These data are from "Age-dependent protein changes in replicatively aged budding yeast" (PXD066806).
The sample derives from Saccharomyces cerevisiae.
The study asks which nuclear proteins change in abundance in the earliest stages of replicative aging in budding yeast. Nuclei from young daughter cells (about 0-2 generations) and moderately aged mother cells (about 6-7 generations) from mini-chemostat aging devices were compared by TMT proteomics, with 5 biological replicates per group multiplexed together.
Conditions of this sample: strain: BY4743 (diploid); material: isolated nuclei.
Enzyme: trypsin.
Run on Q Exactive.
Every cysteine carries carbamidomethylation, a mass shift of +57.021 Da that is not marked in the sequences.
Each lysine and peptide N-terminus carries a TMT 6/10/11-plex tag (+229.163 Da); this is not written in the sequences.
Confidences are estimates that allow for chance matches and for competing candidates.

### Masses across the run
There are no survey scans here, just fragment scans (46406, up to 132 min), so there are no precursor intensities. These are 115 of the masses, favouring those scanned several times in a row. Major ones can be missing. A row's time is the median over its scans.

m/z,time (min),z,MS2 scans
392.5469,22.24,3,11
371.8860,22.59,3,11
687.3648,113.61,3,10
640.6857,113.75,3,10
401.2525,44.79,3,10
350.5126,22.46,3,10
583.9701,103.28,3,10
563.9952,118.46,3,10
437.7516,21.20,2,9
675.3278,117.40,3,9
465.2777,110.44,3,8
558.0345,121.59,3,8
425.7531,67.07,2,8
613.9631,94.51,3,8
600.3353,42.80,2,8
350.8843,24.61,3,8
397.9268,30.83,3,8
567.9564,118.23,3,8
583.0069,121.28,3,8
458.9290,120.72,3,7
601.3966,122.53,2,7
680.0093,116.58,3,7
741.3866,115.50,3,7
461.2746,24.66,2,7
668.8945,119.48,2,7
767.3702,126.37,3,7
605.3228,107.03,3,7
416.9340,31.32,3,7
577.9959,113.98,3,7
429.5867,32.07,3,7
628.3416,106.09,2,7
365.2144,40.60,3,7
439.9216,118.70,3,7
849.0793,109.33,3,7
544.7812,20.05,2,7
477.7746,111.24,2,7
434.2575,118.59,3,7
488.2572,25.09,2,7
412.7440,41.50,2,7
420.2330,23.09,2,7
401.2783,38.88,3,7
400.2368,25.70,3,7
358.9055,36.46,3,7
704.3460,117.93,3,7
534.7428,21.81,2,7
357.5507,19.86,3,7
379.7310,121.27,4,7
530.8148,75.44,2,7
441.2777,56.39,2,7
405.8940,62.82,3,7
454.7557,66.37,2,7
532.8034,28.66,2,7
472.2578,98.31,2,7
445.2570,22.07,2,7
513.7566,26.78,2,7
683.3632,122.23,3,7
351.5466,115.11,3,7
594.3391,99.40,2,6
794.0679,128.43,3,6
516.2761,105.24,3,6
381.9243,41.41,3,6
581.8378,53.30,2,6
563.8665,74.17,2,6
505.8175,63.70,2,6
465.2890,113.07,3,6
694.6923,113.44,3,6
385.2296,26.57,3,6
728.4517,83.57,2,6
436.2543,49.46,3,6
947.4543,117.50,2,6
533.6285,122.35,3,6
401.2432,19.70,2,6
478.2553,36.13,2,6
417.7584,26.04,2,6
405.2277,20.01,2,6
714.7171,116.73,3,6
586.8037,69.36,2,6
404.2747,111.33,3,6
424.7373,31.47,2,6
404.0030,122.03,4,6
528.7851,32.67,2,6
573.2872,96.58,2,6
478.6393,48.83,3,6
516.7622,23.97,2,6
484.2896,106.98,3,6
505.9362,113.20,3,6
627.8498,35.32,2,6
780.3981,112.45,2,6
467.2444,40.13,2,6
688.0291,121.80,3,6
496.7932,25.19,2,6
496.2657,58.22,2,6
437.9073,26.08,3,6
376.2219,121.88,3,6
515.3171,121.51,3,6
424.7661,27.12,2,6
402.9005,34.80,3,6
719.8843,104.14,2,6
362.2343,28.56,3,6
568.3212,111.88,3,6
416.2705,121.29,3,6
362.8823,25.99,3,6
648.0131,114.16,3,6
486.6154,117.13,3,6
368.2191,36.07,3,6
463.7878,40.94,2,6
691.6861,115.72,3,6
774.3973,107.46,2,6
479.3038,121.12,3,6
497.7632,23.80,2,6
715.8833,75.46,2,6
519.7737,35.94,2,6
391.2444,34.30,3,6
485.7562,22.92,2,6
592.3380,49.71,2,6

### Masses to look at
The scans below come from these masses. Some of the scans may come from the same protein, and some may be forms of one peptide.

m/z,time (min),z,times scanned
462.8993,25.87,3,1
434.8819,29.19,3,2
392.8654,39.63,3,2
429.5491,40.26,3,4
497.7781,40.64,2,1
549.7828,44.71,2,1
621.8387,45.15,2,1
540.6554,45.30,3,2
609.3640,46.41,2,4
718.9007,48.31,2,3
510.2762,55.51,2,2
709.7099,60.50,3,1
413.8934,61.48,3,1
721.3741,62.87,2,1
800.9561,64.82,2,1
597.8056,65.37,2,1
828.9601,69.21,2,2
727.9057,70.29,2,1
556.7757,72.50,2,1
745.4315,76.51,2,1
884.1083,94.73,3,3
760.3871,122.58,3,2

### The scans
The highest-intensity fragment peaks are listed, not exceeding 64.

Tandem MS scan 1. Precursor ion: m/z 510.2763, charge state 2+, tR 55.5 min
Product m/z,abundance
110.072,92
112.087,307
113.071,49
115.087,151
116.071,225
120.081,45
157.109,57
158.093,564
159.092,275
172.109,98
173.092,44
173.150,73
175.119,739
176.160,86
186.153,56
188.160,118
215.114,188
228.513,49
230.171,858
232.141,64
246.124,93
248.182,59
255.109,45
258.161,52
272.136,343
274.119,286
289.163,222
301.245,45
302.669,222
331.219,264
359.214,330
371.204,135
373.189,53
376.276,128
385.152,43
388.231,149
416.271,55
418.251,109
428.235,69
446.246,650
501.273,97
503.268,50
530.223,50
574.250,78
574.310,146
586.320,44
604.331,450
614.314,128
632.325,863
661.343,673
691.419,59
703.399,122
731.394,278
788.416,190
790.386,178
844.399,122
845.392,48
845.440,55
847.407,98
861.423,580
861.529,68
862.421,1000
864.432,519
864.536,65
Ions assigned: 175.12 is y1 | 232.14 is y2 | 289.16 is y3 | 388.23 is y4 | 574.31 is y5 | 661.34 is y6 | 359.21 is b1 | 446.25 is b2 | 632.33 is b3 | 731.39 is b4 | 788.42 is b5 | 845.44 is b6 | 157.11 is y1-H2O | 158.09 is y1-NH3 | 215.11 is y2-NH3 | 272.14 is y3-NH3 | 371.20 is y4-NH3 | 428.24 is b2-H2O | 614.31 is b3-H2O | 331.22 is a1 | 418.25 is a2 | 604.33 is a3 | 703.40 is a4 | 501.27 is p-H2O++ | 246.12 is int(SW-CO) | 274.12 is int(SW) | 373.19 is int(SWV) | 112.09 is imm(R-NH3) | 159.09 is imm(W) | 230.17 is whole tag
Putative peptide: ESWVGGR
How sure: 99%
From: Glucose-6-phosphate isomerase (PGI1, P12709)

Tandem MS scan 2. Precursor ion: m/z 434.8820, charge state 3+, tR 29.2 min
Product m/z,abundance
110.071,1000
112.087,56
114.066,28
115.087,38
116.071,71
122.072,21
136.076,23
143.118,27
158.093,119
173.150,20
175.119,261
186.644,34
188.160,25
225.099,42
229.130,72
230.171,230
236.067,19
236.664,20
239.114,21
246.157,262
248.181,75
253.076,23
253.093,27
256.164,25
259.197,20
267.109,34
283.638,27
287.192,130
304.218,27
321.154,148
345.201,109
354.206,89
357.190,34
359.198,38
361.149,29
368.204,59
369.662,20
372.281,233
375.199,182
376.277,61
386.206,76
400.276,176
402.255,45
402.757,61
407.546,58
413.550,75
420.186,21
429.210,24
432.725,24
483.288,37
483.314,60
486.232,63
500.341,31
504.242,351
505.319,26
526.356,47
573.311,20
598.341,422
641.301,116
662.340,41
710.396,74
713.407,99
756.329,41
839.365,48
Ions assigned: 175.12 is y1 | 246.16 is y2 | 375.20 is y3 | 504.24 is y4 | 641.30 is y5 | 321.15 is y5++ | 756.33 is y6 | 287.19 is b1 | 400.28 is b2 | 662.34 is b4 | 158.09 is y1-NH3 | 229.13 is y2-NH3 | 357.19 is y3-H2O | 486.23 is y4-H2O | 369.66 is y6-H2O++ | 839.37 is y7-CH4SO | 483.31 is b3-CH4SO | 598.34 is b4-CH4SO | 259.20 is a1 | 372.28 is a2 | 413.55 is p-CH4SO+++ | 429.21 is p-NH3+++ | 225.10 is int(DH-CO) | 239.11 is int(HE-CO) | 253.09 is int(DH) | 267.11 is int(HE) | 110.07 is imm(H) | 112.09 is imm(R-NH3) | 230.17 is whole tag
Putative peptide: GIM[+15.9949]DHEEAR
How sure: 99%
From: Small ribosomal subunit protein uS8A (RPS22A, P0C0W1) (or a close relative)

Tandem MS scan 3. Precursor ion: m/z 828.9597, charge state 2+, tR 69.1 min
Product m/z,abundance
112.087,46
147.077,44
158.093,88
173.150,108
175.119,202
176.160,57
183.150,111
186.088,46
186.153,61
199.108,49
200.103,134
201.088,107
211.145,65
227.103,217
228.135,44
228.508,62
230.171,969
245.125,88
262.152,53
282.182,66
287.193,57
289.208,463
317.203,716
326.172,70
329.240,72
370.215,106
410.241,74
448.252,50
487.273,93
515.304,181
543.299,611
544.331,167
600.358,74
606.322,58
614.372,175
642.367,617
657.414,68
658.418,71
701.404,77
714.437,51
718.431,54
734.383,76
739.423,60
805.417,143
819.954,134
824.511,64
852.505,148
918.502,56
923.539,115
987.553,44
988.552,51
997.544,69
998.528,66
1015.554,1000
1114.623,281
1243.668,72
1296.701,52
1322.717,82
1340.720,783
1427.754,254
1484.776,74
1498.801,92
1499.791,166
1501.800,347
Ions assigned: 175.12 is y1 | 262.15 is y2 | 448.25 is y4 | 606.32 is y6 | 734.38 is y7 | 805.42 is y8 | 918.50 is y9 | 1015.55 is y10 | 1114.62 is y11 | 1243.67 is y12 | 1340.72 is y13 | 317.20 is b1 | 543.30 is b3 | 642.37 is b4 | 739.42 is b5 | 852.51 is b6 | 923.54 is b7 | 1296.70 is b11 | 158.09 is y1-NH3 | 245.13 is y2-NH3 | 997.54 is y10-H2O | 998.53 is y10-NH3 | 1322.72 is y13-H2O | 289.21 is a1 | 515.30 is a3 | 614.37 is a4 | 824.51 is a6 | 819.95 is p-H2O++ | 183.15 is int(PI-CO) | 186.09 is int(QG) | 199.11 is int(PE-CO) | 200.10 is int(AQ) | 211.15 is int(PI) | 227.10 is int(PE) | 282.18 is int(PIA) | 326.17 is int(PEV) | 410.24 is int(PIAQ) | 112.09 is imm(R-NH3) | 230.17 is whole tag
Putative peptide: SPEVPIAQGTSVSR
How sure: 99%
From: Probable mannosyltransferase KTR3 (KTR3, P38130)

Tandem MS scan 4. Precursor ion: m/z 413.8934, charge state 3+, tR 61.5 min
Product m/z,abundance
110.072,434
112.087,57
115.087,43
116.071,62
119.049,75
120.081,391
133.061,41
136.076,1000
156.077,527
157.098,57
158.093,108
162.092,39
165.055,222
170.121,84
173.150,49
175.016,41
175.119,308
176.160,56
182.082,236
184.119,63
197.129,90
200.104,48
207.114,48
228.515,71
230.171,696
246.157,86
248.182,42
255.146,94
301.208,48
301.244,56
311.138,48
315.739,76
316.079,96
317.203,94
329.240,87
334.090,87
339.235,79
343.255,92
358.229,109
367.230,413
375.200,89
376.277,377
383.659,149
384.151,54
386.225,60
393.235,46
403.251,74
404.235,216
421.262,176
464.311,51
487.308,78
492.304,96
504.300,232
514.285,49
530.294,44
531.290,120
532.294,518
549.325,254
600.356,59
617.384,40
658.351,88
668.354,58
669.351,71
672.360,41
Ions assigned: 156.08 is y1 | 255.15 is y2 | 367.23 is b1 | 184.12 is b1++ | 530.29 is b2 | 658.35 is b4 | 339.24 is a1 | 110.07 is imm(H) | 136.08 is imm(Y) | 230.17 is whole tag
Putative peptide: HYAGVLDVH
How sure: 95%
From: Glucose-6-phosphate isomerase (PGI1, P12709)

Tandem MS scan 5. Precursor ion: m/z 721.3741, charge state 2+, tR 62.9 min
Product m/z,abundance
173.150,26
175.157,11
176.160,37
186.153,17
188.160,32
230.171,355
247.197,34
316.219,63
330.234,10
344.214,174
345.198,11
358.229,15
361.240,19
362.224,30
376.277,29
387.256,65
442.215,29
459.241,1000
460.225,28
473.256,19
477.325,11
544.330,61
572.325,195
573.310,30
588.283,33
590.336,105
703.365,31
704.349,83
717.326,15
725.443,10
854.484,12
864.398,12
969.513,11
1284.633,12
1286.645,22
Ions assigned: 376.28 is y1 | 477.33 is y2 | 725.44 is y4 | 854.48 is y5 | 969.51 is y6 | 358.23 is b1 | 473.26 is b2 | 588.28 is b3 | 717.33 is b4 | 864.40 is b5 | 330.23 is a1 | 230.17 is whole tag
Putative peptide: QDDEFTTK
How sure: 90%
From: U3 small nucleolar RNA-associated protein 10 (UTP10, P42945)

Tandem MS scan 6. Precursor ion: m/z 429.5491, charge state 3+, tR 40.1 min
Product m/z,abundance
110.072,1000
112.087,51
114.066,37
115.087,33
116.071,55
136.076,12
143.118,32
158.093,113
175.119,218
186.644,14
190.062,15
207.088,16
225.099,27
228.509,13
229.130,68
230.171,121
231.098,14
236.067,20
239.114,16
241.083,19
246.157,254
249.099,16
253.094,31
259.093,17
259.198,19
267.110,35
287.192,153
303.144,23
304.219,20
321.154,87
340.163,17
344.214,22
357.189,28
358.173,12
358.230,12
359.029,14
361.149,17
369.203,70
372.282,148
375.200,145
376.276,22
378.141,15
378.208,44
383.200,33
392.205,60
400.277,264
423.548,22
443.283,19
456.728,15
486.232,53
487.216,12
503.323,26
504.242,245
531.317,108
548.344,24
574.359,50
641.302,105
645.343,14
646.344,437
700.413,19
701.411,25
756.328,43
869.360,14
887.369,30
Compared with scan 2, this peptide measures about 16.00 Da lighter. Recurring here: that scan's b2, y1, y2, y3, y4, y5, y5++ and y6. Moved by the same mass: that scan's b4 to 646.34.
Ions assigned: 175.12 is y1 | 246.16 is y2 | 375.20 is y3 | 504.24 is y4 | 641.30 is y5 | 321.15 is y5++ | 756.33 is y6 | 887.37 is y7 | 287.19 is b1 | 400.28 is b2 | 531.32 is b3 | 646.34 is b4 | 392.21 is b5++ | 456.73 is b6++ | 158.09 is y1-NH3 | 229.13 is y2-NH3 | 357.19 is y3-H2O | 358.17 is y3-NH3 | 486.23 is y4-H2O | 487.22 is y4-NH3 | 869.36 is y7-H2O | 383.20 is b5-H2O++ | 259.20 is a1 | 372.28 is a2 | 503.32 is a3 | 423.55 is p-H2O+++ | 225.10 is int(DH-CO) | 231.10 is int(EE-CO) | 239.11 is int(HE-CO) | 241.08 is int(EE-H2O) | 249.10 is int(HE-H2O) | 253.09 is int(DH) | 259.09 is int(EE) | 267.11 is int(HE) | 110.07 is imm(H) | 112.09 is imm(R-NH3) | 230.17 is whole tag
Putative peptide: GIMDHEEAR
How sure: 99%
From: Small ribosomal subunit protein uS8A (RPS22A, P0C0W1) (or a close relative)

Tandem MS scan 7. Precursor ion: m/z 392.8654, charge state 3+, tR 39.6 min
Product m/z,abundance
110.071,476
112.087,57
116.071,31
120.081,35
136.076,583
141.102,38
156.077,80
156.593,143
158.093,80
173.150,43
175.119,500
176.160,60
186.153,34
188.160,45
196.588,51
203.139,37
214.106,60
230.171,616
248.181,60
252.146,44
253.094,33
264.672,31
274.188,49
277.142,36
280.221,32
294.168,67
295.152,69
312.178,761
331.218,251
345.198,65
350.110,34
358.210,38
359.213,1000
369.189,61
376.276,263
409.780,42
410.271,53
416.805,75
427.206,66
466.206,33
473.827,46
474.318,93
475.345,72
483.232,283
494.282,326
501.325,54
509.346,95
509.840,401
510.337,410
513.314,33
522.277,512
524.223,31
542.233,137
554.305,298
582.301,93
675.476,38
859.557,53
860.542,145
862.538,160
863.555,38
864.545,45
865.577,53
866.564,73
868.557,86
Ions assigned: 175.12 is y1 | 312.18 is y2 | 156.59 is y2++ | 427.21 is y3 | 214.11 is y3++ | 542.23 is y4 | 359.21 is b1 | 522.28 is b2 | 158.09 is y1-NH3 | 294.17 is y2-H2O | 295.15 is y2-NH3 | 524.22 is y4-H2O | 331.22 is a1 | 494.28 is a2 | 253.09 is int(DH) | 110.07 is imm(H) | 112.09 is imm(R-NH3) | 136.08 is imm(Y) | 230.17 is whole tag
Putative peptide: EYIDDHR
How sure: 99%
From: Small ribosomal subunit protein uS8A (RPS22A, P0C0W1) (or a close relative)

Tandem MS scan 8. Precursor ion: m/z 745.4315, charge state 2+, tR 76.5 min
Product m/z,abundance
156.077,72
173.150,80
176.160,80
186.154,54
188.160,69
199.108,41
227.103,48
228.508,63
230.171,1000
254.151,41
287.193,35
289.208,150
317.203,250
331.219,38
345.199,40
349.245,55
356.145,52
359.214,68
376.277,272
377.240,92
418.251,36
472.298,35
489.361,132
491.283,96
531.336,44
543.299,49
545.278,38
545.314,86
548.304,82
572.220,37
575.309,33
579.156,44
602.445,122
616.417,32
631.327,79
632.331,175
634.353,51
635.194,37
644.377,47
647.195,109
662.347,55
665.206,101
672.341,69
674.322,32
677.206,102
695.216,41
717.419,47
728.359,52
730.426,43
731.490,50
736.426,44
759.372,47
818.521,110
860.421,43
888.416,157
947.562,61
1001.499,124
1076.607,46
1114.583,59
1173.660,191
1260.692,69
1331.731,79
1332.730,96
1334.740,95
Ions assigned: 376.28 is y1 | 489.36 is y2 | 602.45 is y3 | 731.49 is y4 | 818.52 is y5 | 947.56 is y6 | 1076.61 is y7 | 1173.66 is y8 | 317.20 is b1 | 543.30 is b3 | 672.34 is b4 | 759.37 is b5 | 888.42 is b6 | 1001.50 is b7 | 1114.58 is b8 | 289.21 is a1 | 860.42 is a6 | 736.43 is p-H2O++ | 356.15 is int(PEE) | 572.22 is int(PEESE) | 230.17 is whole tag
Putative peptide: SPEESELLK
How sure: 99%
From: Small ribosomal subunit protein mS26 (PET123, P17558)

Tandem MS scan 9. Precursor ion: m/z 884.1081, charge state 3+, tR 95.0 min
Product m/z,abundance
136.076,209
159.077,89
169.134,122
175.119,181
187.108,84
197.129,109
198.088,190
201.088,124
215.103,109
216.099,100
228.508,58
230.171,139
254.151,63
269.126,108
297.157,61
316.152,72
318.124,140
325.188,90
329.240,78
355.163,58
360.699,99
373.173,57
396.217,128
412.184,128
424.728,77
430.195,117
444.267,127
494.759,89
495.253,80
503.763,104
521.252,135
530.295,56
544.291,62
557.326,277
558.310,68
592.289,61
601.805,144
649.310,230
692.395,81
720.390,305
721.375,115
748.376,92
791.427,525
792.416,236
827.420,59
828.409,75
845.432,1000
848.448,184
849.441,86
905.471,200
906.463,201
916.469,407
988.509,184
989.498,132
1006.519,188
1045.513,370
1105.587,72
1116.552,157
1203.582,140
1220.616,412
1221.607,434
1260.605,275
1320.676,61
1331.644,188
Ions assigned: no assignments
Putative peptide: unassigned

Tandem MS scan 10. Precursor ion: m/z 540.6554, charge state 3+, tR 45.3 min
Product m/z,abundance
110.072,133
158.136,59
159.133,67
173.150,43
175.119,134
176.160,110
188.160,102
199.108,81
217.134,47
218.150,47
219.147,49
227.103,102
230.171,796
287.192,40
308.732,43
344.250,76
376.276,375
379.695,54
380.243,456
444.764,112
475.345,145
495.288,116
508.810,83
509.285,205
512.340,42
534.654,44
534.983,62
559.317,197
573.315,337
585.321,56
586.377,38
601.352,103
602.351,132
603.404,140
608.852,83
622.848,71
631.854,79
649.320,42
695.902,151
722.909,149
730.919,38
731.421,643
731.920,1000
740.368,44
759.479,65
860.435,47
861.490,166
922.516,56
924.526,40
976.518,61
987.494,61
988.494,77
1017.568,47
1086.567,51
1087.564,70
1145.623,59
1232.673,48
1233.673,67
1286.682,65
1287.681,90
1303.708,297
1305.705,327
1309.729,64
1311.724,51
Ions assigned: 376.28 is y1 | 475.35 is y2 | 603.40 is y3 | 861.49 is y5 | 976.52 is y6 | 287.19 is b1 | 759.48 is b3 | 380.24 is b3++ | 444.76 is b4++ | 1017.57 is b5 | 509.29 is b5++ | 1145.62 is b6 | 573.32 is b6++ | 622.85 is b7++ | 586.38 is y3-NH3 | 534.65 is p-H2O+++ | 534.98 is p-NH3+++ | 230.17 is whole tag
Putative peptide: GKDEEQVK
How sure: 99%
From: Glucose-6-phosphate isomerase (PGI1, P12709)

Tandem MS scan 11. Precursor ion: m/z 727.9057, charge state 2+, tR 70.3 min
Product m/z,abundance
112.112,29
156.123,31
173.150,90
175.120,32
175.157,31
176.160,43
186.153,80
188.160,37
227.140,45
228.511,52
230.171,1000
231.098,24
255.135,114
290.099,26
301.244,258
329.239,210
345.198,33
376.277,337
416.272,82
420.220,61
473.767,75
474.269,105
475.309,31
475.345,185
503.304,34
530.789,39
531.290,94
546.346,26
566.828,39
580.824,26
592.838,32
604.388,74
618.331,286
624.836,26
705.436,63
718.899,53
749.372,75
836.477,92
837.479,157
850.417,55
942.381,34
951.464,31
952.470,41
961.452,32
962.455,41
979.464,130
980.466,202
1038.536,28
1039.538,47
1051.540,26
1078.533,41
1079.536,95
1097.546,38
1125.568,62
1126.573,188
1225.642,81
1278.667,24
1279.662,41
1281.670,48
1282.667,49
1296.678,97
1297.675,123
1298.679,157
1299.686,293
Ions assigned: 376.28 is y1 | 475.35 is y2 | 604.39 is y3 | 705.44 is y4 | 836.48 is y5 | 1038.54 is y7 | 1125.57 is y8 | 329.24 is b1 | 416.27 is b2 | 503.30 is b3 | 618.33 is b4 | 749.37 is b5 | 850.42 is b6 | 979.46 is b7 | 1078.53 is b8 | 961.45 is b7-H2O | 301.24 is a1 | 475.31 is a3 | 951.46 is a7 | 290.10 is int(SSD) | 230.17 is whole tag | 837.48 is y5 isotope | 952.47 is a7 isotope | 962.46 is b7-H2O isotope | 980.47 is b7 isotope | 1039.54 is y7 isotope | 1079.54 is b8 isotope | 1126.57 is y8 isotope
Putative peptide: VSSDMTEVK picked at isotope +1
How sure: 99%
From: U3 small nucleolar RNA-associated protein 10 (UTP10, P42945)

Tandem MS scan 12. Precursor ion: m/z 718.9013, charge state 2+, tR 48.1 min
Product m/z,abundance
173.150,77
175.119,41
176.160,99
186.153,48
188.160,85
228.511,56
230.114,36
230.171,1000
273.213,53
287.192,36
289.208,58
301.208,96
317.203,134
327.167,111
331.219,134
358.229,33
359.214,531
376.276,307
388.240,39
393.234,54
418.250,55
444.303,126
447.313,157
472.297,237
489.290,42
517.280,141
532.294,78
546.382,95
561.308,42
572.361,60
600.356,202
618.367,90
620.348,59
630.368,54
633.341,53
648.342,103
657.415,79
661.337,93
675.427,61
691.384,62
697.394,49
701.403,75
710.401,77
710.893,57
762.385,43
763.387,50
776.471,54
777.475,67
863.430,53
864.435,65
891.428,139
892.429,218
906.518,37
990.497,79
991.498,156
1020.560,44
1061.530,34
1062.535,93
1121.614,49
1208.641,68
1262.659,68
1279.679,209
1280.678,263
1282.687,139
Ions assigned: 376.28 is y1 | 447.31 is y2 | 546.38 is y3 | 675.43 is y4 | 776.47 is y5 | 317.20 is b1 | 418.25 is b2 | 532.29 is b3 | 661.34 is b4 | 762.39 is b5 | 891.43 is b6 | 990.50 is b7 | 1061.53 is b8 | 657.42 is y4-H2O | 289.21 is a1 | 633.34 is a4 | 863.43 is a6 | 230.17 is whole tag
Putative peptide: STNETEVAK
How sure: 99%
From: Glucose-6-phosphate isomerase (PGI1, P12709)

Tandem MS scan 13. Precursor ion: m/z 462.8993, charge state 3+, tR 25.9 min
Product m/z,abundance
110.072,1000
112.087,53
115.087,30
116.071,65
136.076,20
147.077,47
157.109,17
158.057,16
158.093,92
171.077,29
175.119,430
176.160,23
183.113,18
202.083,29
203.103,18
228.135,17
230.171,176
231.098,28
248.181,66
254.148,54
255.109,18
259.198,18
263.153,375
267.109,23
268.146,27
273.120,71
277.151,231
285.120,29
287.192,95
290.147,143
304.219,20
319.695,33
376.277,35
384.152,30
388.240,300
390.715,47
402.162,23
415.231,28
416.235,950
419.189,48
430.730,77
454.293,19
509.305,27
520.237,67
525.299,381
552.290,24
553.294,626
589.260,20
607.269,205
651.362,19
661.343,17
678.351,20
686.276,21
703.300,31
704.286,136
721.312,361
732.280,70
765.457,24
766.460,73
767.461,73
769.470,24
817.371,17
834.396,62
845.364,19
Ions assigned: 175.12 is y1 | 290.15 is y2 | 419.19 is y3 | 520.24 is y4 | 607.27 is y5 | 721.31 is y6 | 834.40 is y7 | 287.19 is b1 | 416.24 is b2 | 553.29 is b3 | 277.15 is b3++ | 390.72 is b5++ | 157.11 is y1-H2O | 158.09 is y1-NH3 | 273.12 is y2-NH3 | 402.16 is y3-NH3 | 589.26 is y5-H2O | 703.30 is y6-H2O | 704.29 is y6-NH3 | 817.37 is y7-NH3 | 268.15 is b3-H2O++ | 259.20 is a1 | 388.24 is a2 | 525.30 is a3 | 202.08 is int(NS) | 203.10 is int(TE-CO) | 228.14 is int(IN) | 231.10 is int(TE) | 267.11 is int(EH) | 110.07 is imm(H) | 112.09 is imm(R-NH3) | 230.17 is whole tag
Putative peptide: GEHINSTEDR
How sure: 99%
From: Glucose-6-phosphate isomerase (PGI1, P12709)

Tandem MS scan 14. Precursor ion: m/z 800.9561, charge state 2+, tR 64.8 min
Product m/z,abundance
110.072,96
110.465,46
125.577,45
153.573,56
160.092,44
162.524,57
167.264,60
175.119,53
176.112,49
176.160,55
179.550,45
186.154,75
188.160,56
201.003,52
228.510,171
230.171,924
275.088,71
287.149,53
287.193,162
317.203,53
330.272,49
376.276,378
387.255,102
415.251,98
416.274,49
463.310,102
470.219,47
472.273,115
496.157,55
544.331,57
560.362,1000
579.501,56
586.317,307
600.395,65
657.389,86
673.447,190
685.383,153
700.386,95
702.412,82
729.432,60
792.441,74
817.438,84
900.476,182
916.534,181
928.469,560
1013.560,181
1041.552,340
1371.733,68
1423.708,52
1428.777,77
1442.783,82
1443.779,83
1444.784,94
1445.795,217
Ions assigned: 376.28 is y1 | 463.31 is y2 | 560.36 is y3 | 673.45 is y4 | 916.53 is y6 | 287.19 is b1 | 415.25 is b2 | 472.27 is b3 | 586.32 is b4 | 685.38 is b5 | 928.47 is b7 | 1041.55 is b8 | 387.26 is a2 | 657.39 is a5 | 900.48 is a7 | 1013.56 is a8 | 792.44 is p-NH3++ | 230.17 is whole tag
Putative peptide: GQGNVDQLPSK
How sure: 99%
From: U3 small nucleolar RNA-associated protein 10 (UTP10, P42945)

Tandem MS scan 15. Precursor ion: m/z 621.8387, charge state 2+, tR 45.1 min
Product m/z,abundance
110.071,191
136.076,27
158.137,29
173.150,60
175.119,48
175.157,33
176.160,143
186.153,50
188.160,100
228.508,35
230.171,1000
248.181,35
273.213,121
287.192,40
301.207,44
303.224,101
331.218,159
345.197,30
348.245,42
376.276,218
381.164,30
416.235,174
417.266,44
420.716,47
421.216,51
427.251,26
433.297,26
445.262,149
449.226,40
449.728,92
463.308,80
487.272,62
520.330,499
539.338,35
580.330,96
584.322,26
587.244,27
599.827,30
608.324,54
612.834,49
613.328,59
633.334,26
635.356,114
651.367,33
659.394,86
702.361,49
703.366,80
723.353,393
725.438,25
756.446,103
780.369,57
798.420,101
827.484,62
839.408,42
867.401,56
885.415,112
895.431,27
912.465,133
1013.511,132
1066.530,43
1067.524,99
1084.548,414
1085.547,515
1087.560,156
Ions assigned: 376.28 is y1 | 463.31 is y2 | 520.33 is y3 | 635.36 is y4 | 798.42 is y5 | 912.47 is y6 | 331.22 is b1 | 445.26 is b2 | 608.32 is b3 | 723.35 is b4 | 780.37 is b5 | 867.40 is b6 | 895.43 is y6-NH3 | 427.25 is b2-H2O | 303.22 is a1 | 417.27 is a2 | 580.33 is a3 | 839.41 is a6 | 612.83 is p-H2O++ | 613.33 is p-NH3++ | 136.08 is imm(Y) | 230.17 is whole tag
Putative peptide: TNYDGSK
How sure: 99%
From: Glucose-6-phosphate isomerase (PGI1, P12709)

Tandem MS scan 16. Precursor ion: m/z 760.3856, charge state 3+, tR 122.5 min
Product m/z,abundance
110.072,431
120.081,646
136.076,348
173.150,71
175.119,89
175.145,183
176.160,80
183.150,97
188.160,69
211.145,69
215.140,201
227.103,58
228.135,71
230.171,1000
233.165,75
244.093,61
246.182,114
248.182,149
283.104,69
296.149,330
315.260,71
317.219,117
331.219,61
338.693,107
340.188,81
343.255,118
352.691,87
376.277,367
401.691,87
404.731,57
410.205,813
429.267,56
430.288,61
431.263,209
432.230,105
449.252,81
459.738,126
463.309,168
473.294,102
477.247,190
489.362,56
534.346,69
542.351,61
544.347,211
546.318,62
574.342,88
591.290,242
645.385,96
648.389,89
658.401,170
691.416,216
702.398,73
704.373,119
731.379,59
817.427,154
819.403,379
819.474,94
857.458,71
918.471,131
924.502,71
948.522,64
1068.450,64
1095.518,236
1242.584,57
Ions assigned: 376.28 is y1 | 463.31 is y2 | 534.35 is y3 | 648.39 is y4 | 924.50 is y6 | 331.22 is b1 | 473.29 is b3 | 574.34 is b4 | 702.40 is b5 | 817.43 is b6 | 1095.52 is b8 | 1242.58 is b9 | 120.08 is imm(F) | 136.08 is imm(Y) | 230.17 is whole tag
Putative peptide: TAATQDYDFIFENASK
How sure: 99%
From: U3 small nucleolar RNA-associated protein 10 (UTP10, P42945)

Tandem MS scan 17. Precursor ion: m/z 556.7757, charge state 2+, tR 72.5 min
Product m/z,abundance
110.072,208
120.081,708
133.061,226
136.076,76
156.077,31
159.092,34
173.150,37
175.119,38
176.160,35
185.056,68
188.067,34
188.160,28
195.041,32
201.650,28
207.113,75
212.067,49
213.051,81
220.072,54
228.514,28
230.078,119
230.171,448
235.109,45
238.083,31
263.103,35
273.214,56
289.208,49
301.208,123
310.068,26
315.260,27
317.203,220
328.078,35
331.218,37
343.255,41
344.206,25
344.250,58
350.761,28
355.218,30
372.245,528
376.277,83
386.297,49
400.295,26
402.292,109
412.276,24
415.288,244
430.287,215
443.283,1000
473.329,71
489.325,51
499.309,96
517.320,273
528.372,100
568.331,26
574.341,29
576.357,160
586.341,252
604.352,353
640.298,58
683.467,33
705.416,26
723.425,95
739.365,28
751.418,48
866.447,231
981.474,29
Ions assigned: 133.06 is y1 | 317.20 is b1 | 430.29 is b2 | 517.32 is b3 | 604.35 is b4 | 751.42 is b5 | 866.45 is b6 | 230.08 is y2-NH3 | 412.28 is b2-H2O | 499.31 is b3-H2O | 586.34 is b4-H2O | 289.21 is a1 | 402.29 is a2 | 489.33 is a3 | 576.36 is a4 | 723.43 is a5 | 120.08 is imm(F) | 230.17 is whole tag
Putative peptide: SISSFDNN
How sure: 99%
From: U3 small nucleolar RNA-associated protein 10 (UTP10, P42945)

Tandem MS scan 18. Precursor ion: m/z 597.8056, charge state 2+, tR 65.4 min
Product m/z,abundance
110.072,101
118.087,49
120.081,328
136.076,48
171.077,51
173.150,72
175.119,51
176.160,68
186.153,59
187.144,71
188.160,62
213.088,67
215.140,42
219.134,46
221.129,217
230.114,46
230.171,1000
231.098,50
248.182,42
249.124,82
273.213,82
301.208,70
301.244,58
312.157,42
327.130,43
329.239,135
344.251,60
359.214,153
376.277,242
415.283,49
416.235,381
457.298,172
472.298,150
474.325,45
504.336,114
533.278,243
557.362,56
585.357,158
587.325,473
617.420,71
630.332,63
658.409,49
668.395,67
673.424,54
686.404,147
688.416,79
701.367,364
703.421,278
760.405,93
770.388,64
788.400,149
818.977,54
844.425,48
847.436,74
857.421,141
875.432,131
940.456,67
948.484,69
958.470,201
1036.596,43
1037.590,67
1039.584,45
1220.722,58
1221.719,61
Ions assigned: 219.13 is y2 | 359.21 is b1 | 472.30 is b2 | 587.33 is b3 | 701.37 is b4 | 788.40 is b5 | 875.43 is b6 | 770.39 is b5-H2O | 857.42 is b6-H2O | 958.47 is b7-H2O | 760.41 is a5 | 847.44 is a6 | 230.17 is whole tag
Putative peptide: ELDNSSTIS
How sure: 99%
From: Glucose-6-phosphate isomerase (PGI1, P12709)

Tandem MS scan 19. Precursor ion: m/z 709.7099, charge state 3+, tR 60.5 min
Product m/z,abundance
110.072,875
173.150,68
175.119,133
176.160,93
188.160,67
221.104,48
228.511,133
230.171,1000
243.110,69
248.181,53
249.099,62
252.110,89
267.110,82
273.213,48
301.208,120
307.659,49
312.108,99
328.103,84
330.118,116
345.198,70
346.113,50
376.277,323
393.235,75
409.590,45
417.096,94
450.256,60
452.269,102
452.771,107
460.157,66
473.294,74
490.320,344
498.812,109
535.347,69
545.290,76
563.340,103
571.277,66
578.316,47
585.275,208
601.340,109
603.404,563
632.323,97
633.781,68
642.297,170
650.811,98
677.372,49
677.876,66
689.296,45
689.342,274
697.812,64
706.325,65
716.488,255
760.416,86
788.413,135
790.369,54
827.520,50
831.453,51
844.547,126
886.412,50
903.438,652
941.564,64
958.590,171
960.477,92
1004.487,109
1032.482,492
Ions assigned: 376.28 is y1 | 490.32 is y2 | 603.40 is y3 | 716.49 is y4 | 844.55 is y5 | 958.59 is y6 | 545.29 is b3 | 632.32 is b4 | 689.34 is b5 | 788.41 is b6 | 903.44 is b7 | 1032.48 is b8 | 585.28 is b9++ | 642.30 is b10++ | 706.33 is b11++ | 473.29 is y2-NH3 | 827.52 is y5-NH3 | 941.56 is y6-NH3 | 886.41 is b7-NH3 | 633.78 is b10-NH3++ | 697.81 is b11-NH3++ | 760.42 is a6 | 1004.49 is a8 | 243.11 is int(NQ) | 249.10 is int(EH-H2O) | 252.11 is int(HN) | 267.11 is int(EH) | 110.07 is imm(H) | 230.17 is whole tag
Putative peptide: SNNSGVDEHNQILNK
How sure: 99%
From: U3 small nucleolar RNA-associated protein 10 (UTP10, P42945)

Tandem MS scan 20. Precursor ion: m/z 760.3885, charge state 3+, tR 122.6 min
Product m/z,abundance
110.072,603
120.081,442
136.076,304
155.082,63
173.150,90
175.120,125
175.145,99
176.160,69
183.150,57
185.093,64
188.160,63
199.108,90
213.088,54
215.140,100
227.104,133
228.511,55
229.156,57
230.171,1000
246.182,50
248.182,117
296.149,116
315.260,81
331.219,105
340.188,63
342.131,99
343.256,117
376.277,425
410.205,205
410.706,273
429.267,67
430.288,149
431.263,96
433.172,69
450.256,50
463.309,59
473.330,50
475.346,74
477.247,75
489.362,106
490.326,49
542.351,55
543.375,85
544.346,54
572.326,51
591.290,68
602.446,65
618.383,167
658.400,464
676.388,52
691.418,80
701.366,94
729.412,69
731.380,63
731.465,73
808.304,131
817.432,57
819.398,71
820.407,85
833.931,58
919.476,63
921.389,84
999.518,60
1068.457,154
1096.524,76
The same precursor as scan 16 and at about the same time. Shared peaks include that scan's b1, b6, y1 and y2.
Ions assigned: 376.28 is y1 | 463.31 is y2 | 331.22 is b1 | 817.43 is b6 | 120.08 is imm(F) | 136.08 is imm(Y) | 230.17 is whole tag
Putative peptide: TAATQDYDFIFENASK
How sure: 90%
From: U3 small nucleolar RNA-associated protein 10 (UTP10, P42945)

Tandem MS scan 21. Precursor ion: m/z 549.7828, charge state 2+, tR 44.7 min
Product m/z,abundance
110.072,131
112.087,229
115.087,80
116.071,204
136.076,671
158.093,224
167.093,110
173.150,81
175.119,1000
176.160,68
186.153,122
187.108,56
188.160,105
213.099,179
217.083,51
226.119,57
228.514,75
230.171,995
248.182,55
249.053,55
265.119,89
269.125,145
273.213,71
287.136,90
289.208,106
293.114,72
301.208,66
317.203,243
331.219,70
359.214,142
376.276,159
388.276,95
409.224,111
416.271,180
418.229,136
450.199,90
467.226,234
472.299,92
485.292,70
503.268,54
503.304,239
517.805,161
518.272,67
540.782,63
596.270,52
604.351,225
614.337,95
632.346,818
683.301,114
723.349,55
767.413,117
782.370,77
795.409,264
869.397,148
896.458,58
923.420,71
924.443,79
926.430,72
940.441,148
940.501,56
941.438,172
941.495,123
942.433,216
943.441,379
Ions assigned: 175.12 is y1 | 467.23 is y3 | 596.27 is y4 | 683.30 is y5 | 782.37 is y6 | 317.20 is b1 | 416.27 is b2 | 503.30 is b3 | 632.35 is b4 | 795.41 is b5 | 158.09 is y1-NH3 | 287.14 is y2-NH3 | 450.20 is y3-NH3 | 485.29 is b3-H2O | 614.34 is b4-H2O | 289.21 is a1 | 388.28 is a2 | 604.35 is a4 | 767.41 is a5 | 540.78 is p-H2O++ | 187.11 is int(VS) | 217.08 is int(SE) | 265.12 is int(EY-CO) | 293.11 is int(EY) | 112.09 is imm(R-NH3) | 136.08 is imm(Y) | 230.17 is whole tag
Putative peptide: SVSEYER
How sure: 99%
From: Probable mannosyltransferase KTR3 (KTR3, P38130)

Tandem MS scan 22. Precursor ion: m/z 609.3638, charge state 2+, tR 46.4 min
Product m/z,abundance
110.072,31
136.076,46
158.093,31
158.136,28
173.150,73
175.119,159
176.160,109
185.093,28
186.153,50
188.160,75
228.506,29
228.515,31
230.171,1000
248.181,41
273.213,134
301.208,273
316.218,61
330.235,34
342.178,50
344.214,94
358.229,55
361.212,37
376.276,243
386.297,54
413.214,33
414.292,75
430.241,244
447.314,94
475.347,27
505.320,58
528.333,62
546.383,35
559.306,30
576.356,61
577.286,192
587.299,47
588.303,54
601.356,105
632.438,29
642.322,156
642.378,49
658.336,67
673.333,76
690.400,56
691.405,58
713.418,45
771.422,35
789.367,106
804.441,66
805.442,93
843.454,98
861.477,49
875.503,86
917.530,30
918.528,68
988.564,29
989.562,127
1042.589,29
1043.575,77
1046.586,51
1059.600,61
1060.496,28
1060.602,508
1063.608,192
Ions assigned: 376.28 is y1 | 505.32 is y2 | 576.36 is y3 | 690.40 is y4 | 804.44 is y5 | 917.53 is y6 | 301.21 is b1 | 414.29 is b2 | 528.33 is b3 | 642.38 is b4 | 713.42 is b5 | 273.21 is a1 | 386.30 is a2 | 230.17 is whole tag
Putative peptide: AINNAEK
How sure: 99%
From: Small ribosomal subunit protein uS8A (RPS22A, P0C0W1) (or a close relative)

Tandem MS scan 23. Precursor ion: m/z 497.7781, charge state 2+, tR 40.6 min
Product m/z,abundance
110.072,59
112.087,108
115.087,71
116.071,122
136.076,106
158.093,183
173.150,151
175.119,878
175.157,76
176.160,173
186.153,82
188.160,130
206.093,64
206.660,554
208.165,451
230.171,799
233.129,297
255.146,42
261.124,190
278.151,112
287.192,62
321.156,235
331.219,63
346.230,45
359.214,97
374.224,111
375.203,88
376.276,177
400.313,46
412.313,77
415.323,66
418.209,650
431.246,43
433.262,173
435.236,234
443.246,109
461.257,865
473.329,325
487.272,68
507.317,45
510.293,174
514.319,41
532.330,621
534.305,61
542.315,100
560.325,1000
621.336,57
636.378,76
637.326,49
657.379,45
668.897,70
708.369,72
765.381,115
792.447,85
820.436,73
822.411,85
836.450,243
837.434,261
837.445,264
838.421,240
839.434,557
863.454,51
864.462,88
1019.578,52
Ions assigned: 175.12 is y1 | 435.24 is y3 | 534.31 is y4 | 621.34 is y5 | 708.37 is y6 | 287.19 is b1 | 374.22 is b2 | 461.26 is b3 | 560.33 is b4 | 657.38 is b5 | 820.44 is b6 | 158.09 is y1-NH3 | 321.16 is y2-NH3 | 418.21 is y3-NH3 | 443.25 is b3-H2O | 542.32 is b4-H2O | 346.23 is a2 | 433.26 is a3 | 532.33 is a4 | 792.45 is a6 | 112.09 is imm(R-NH3) | 136.08 is imm(Y) | 230.17 is whole tag
Putative peptide: GSSVPYR
How sure: 99%
From: Probable mannosyltransferase KTR3 (KTR3, P38130)

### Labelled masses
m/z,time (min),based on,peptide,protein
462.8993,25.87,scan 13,GEHINSTEDR,PGI1
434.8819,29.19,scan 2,GIM[+15.9949]DHEEAR,RPS22A (or a close relative)
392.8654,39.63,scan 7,EYIDDHR,RPS22A (or a close relative)
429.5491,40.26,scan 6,GIMDHEEAR,RPS22A (or a close relative)
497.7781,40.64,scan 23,GSSVPYR,KTR3
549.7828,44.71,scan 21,SVSEYER,KTR3
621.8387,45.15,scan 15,TNYDGSK,PGI1
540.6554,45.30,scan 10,GKDEEQVK,PGI1
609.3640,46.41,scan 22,AINNAEK,RPS22A (or a close relative)
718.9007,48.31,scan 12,STNETEVAK,PGI1
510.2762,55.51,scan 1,ESWVGGR,PGI1
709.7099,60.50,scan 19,SNNSGVDEHNQILNK,UTP10
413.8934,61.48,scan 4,HYAGVLDVH,PGI1
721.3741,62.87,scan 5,QDDEFTTK,UTP10
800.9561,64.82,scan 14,GQGNVDQLPSK,UTP10
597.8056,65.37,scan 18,ELDNSSTIS,PGI1
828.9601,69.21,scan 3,SPEVPIAQGTSVSR,KTR3
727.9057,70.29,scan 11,VSSDMTEVK picked at isotope +1,UTP10
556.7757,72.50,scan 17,SISSFDNN,UTP10
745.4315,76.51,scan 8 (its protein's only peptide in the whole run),SPEESELLK,PET123 (rests on one peptide)
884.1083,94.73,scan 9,unknown,-
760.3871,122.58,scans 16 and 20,TAATQDYDFIFENASK,UTP10

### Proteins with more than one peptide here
- Scans 1, 4, 10, 12, 13, 15 and 18: 7 peptides of Glucose-6-phosphate isomerase (PGI1, P12709). These scans cover residues 53-59, 96-105, 182-190, 256-264, 276-282, 448-455 and 529-537 of its 554 residues.
- Scans 2, 6, 7 and 22: 3 peptides of Small ribosomal subunit protein uS8A (RPS22A, P0C0W1). These scans cover residues 13-19, 51-57 and 109-117 of its 130 residues. Each could also come from a close relative.
- Scans 3, 21 and 23: 3 peptides of Probable mannosyltransferase KTR3 (KTR3, P38130). These scans cover residues 46-59, 181-187 and 242-248 of its 404 residues.
- Scans 5, 11, 14, 16, 17, 19 and 20: 6 peptides of U3 small nucleolar RNA-associated protein 10 (UTP10, P42945). These scans cover residues 39-54, 308-318, 974-981, 1340-1348, 1512-1519 and 1675-1689 of its 1769 residues.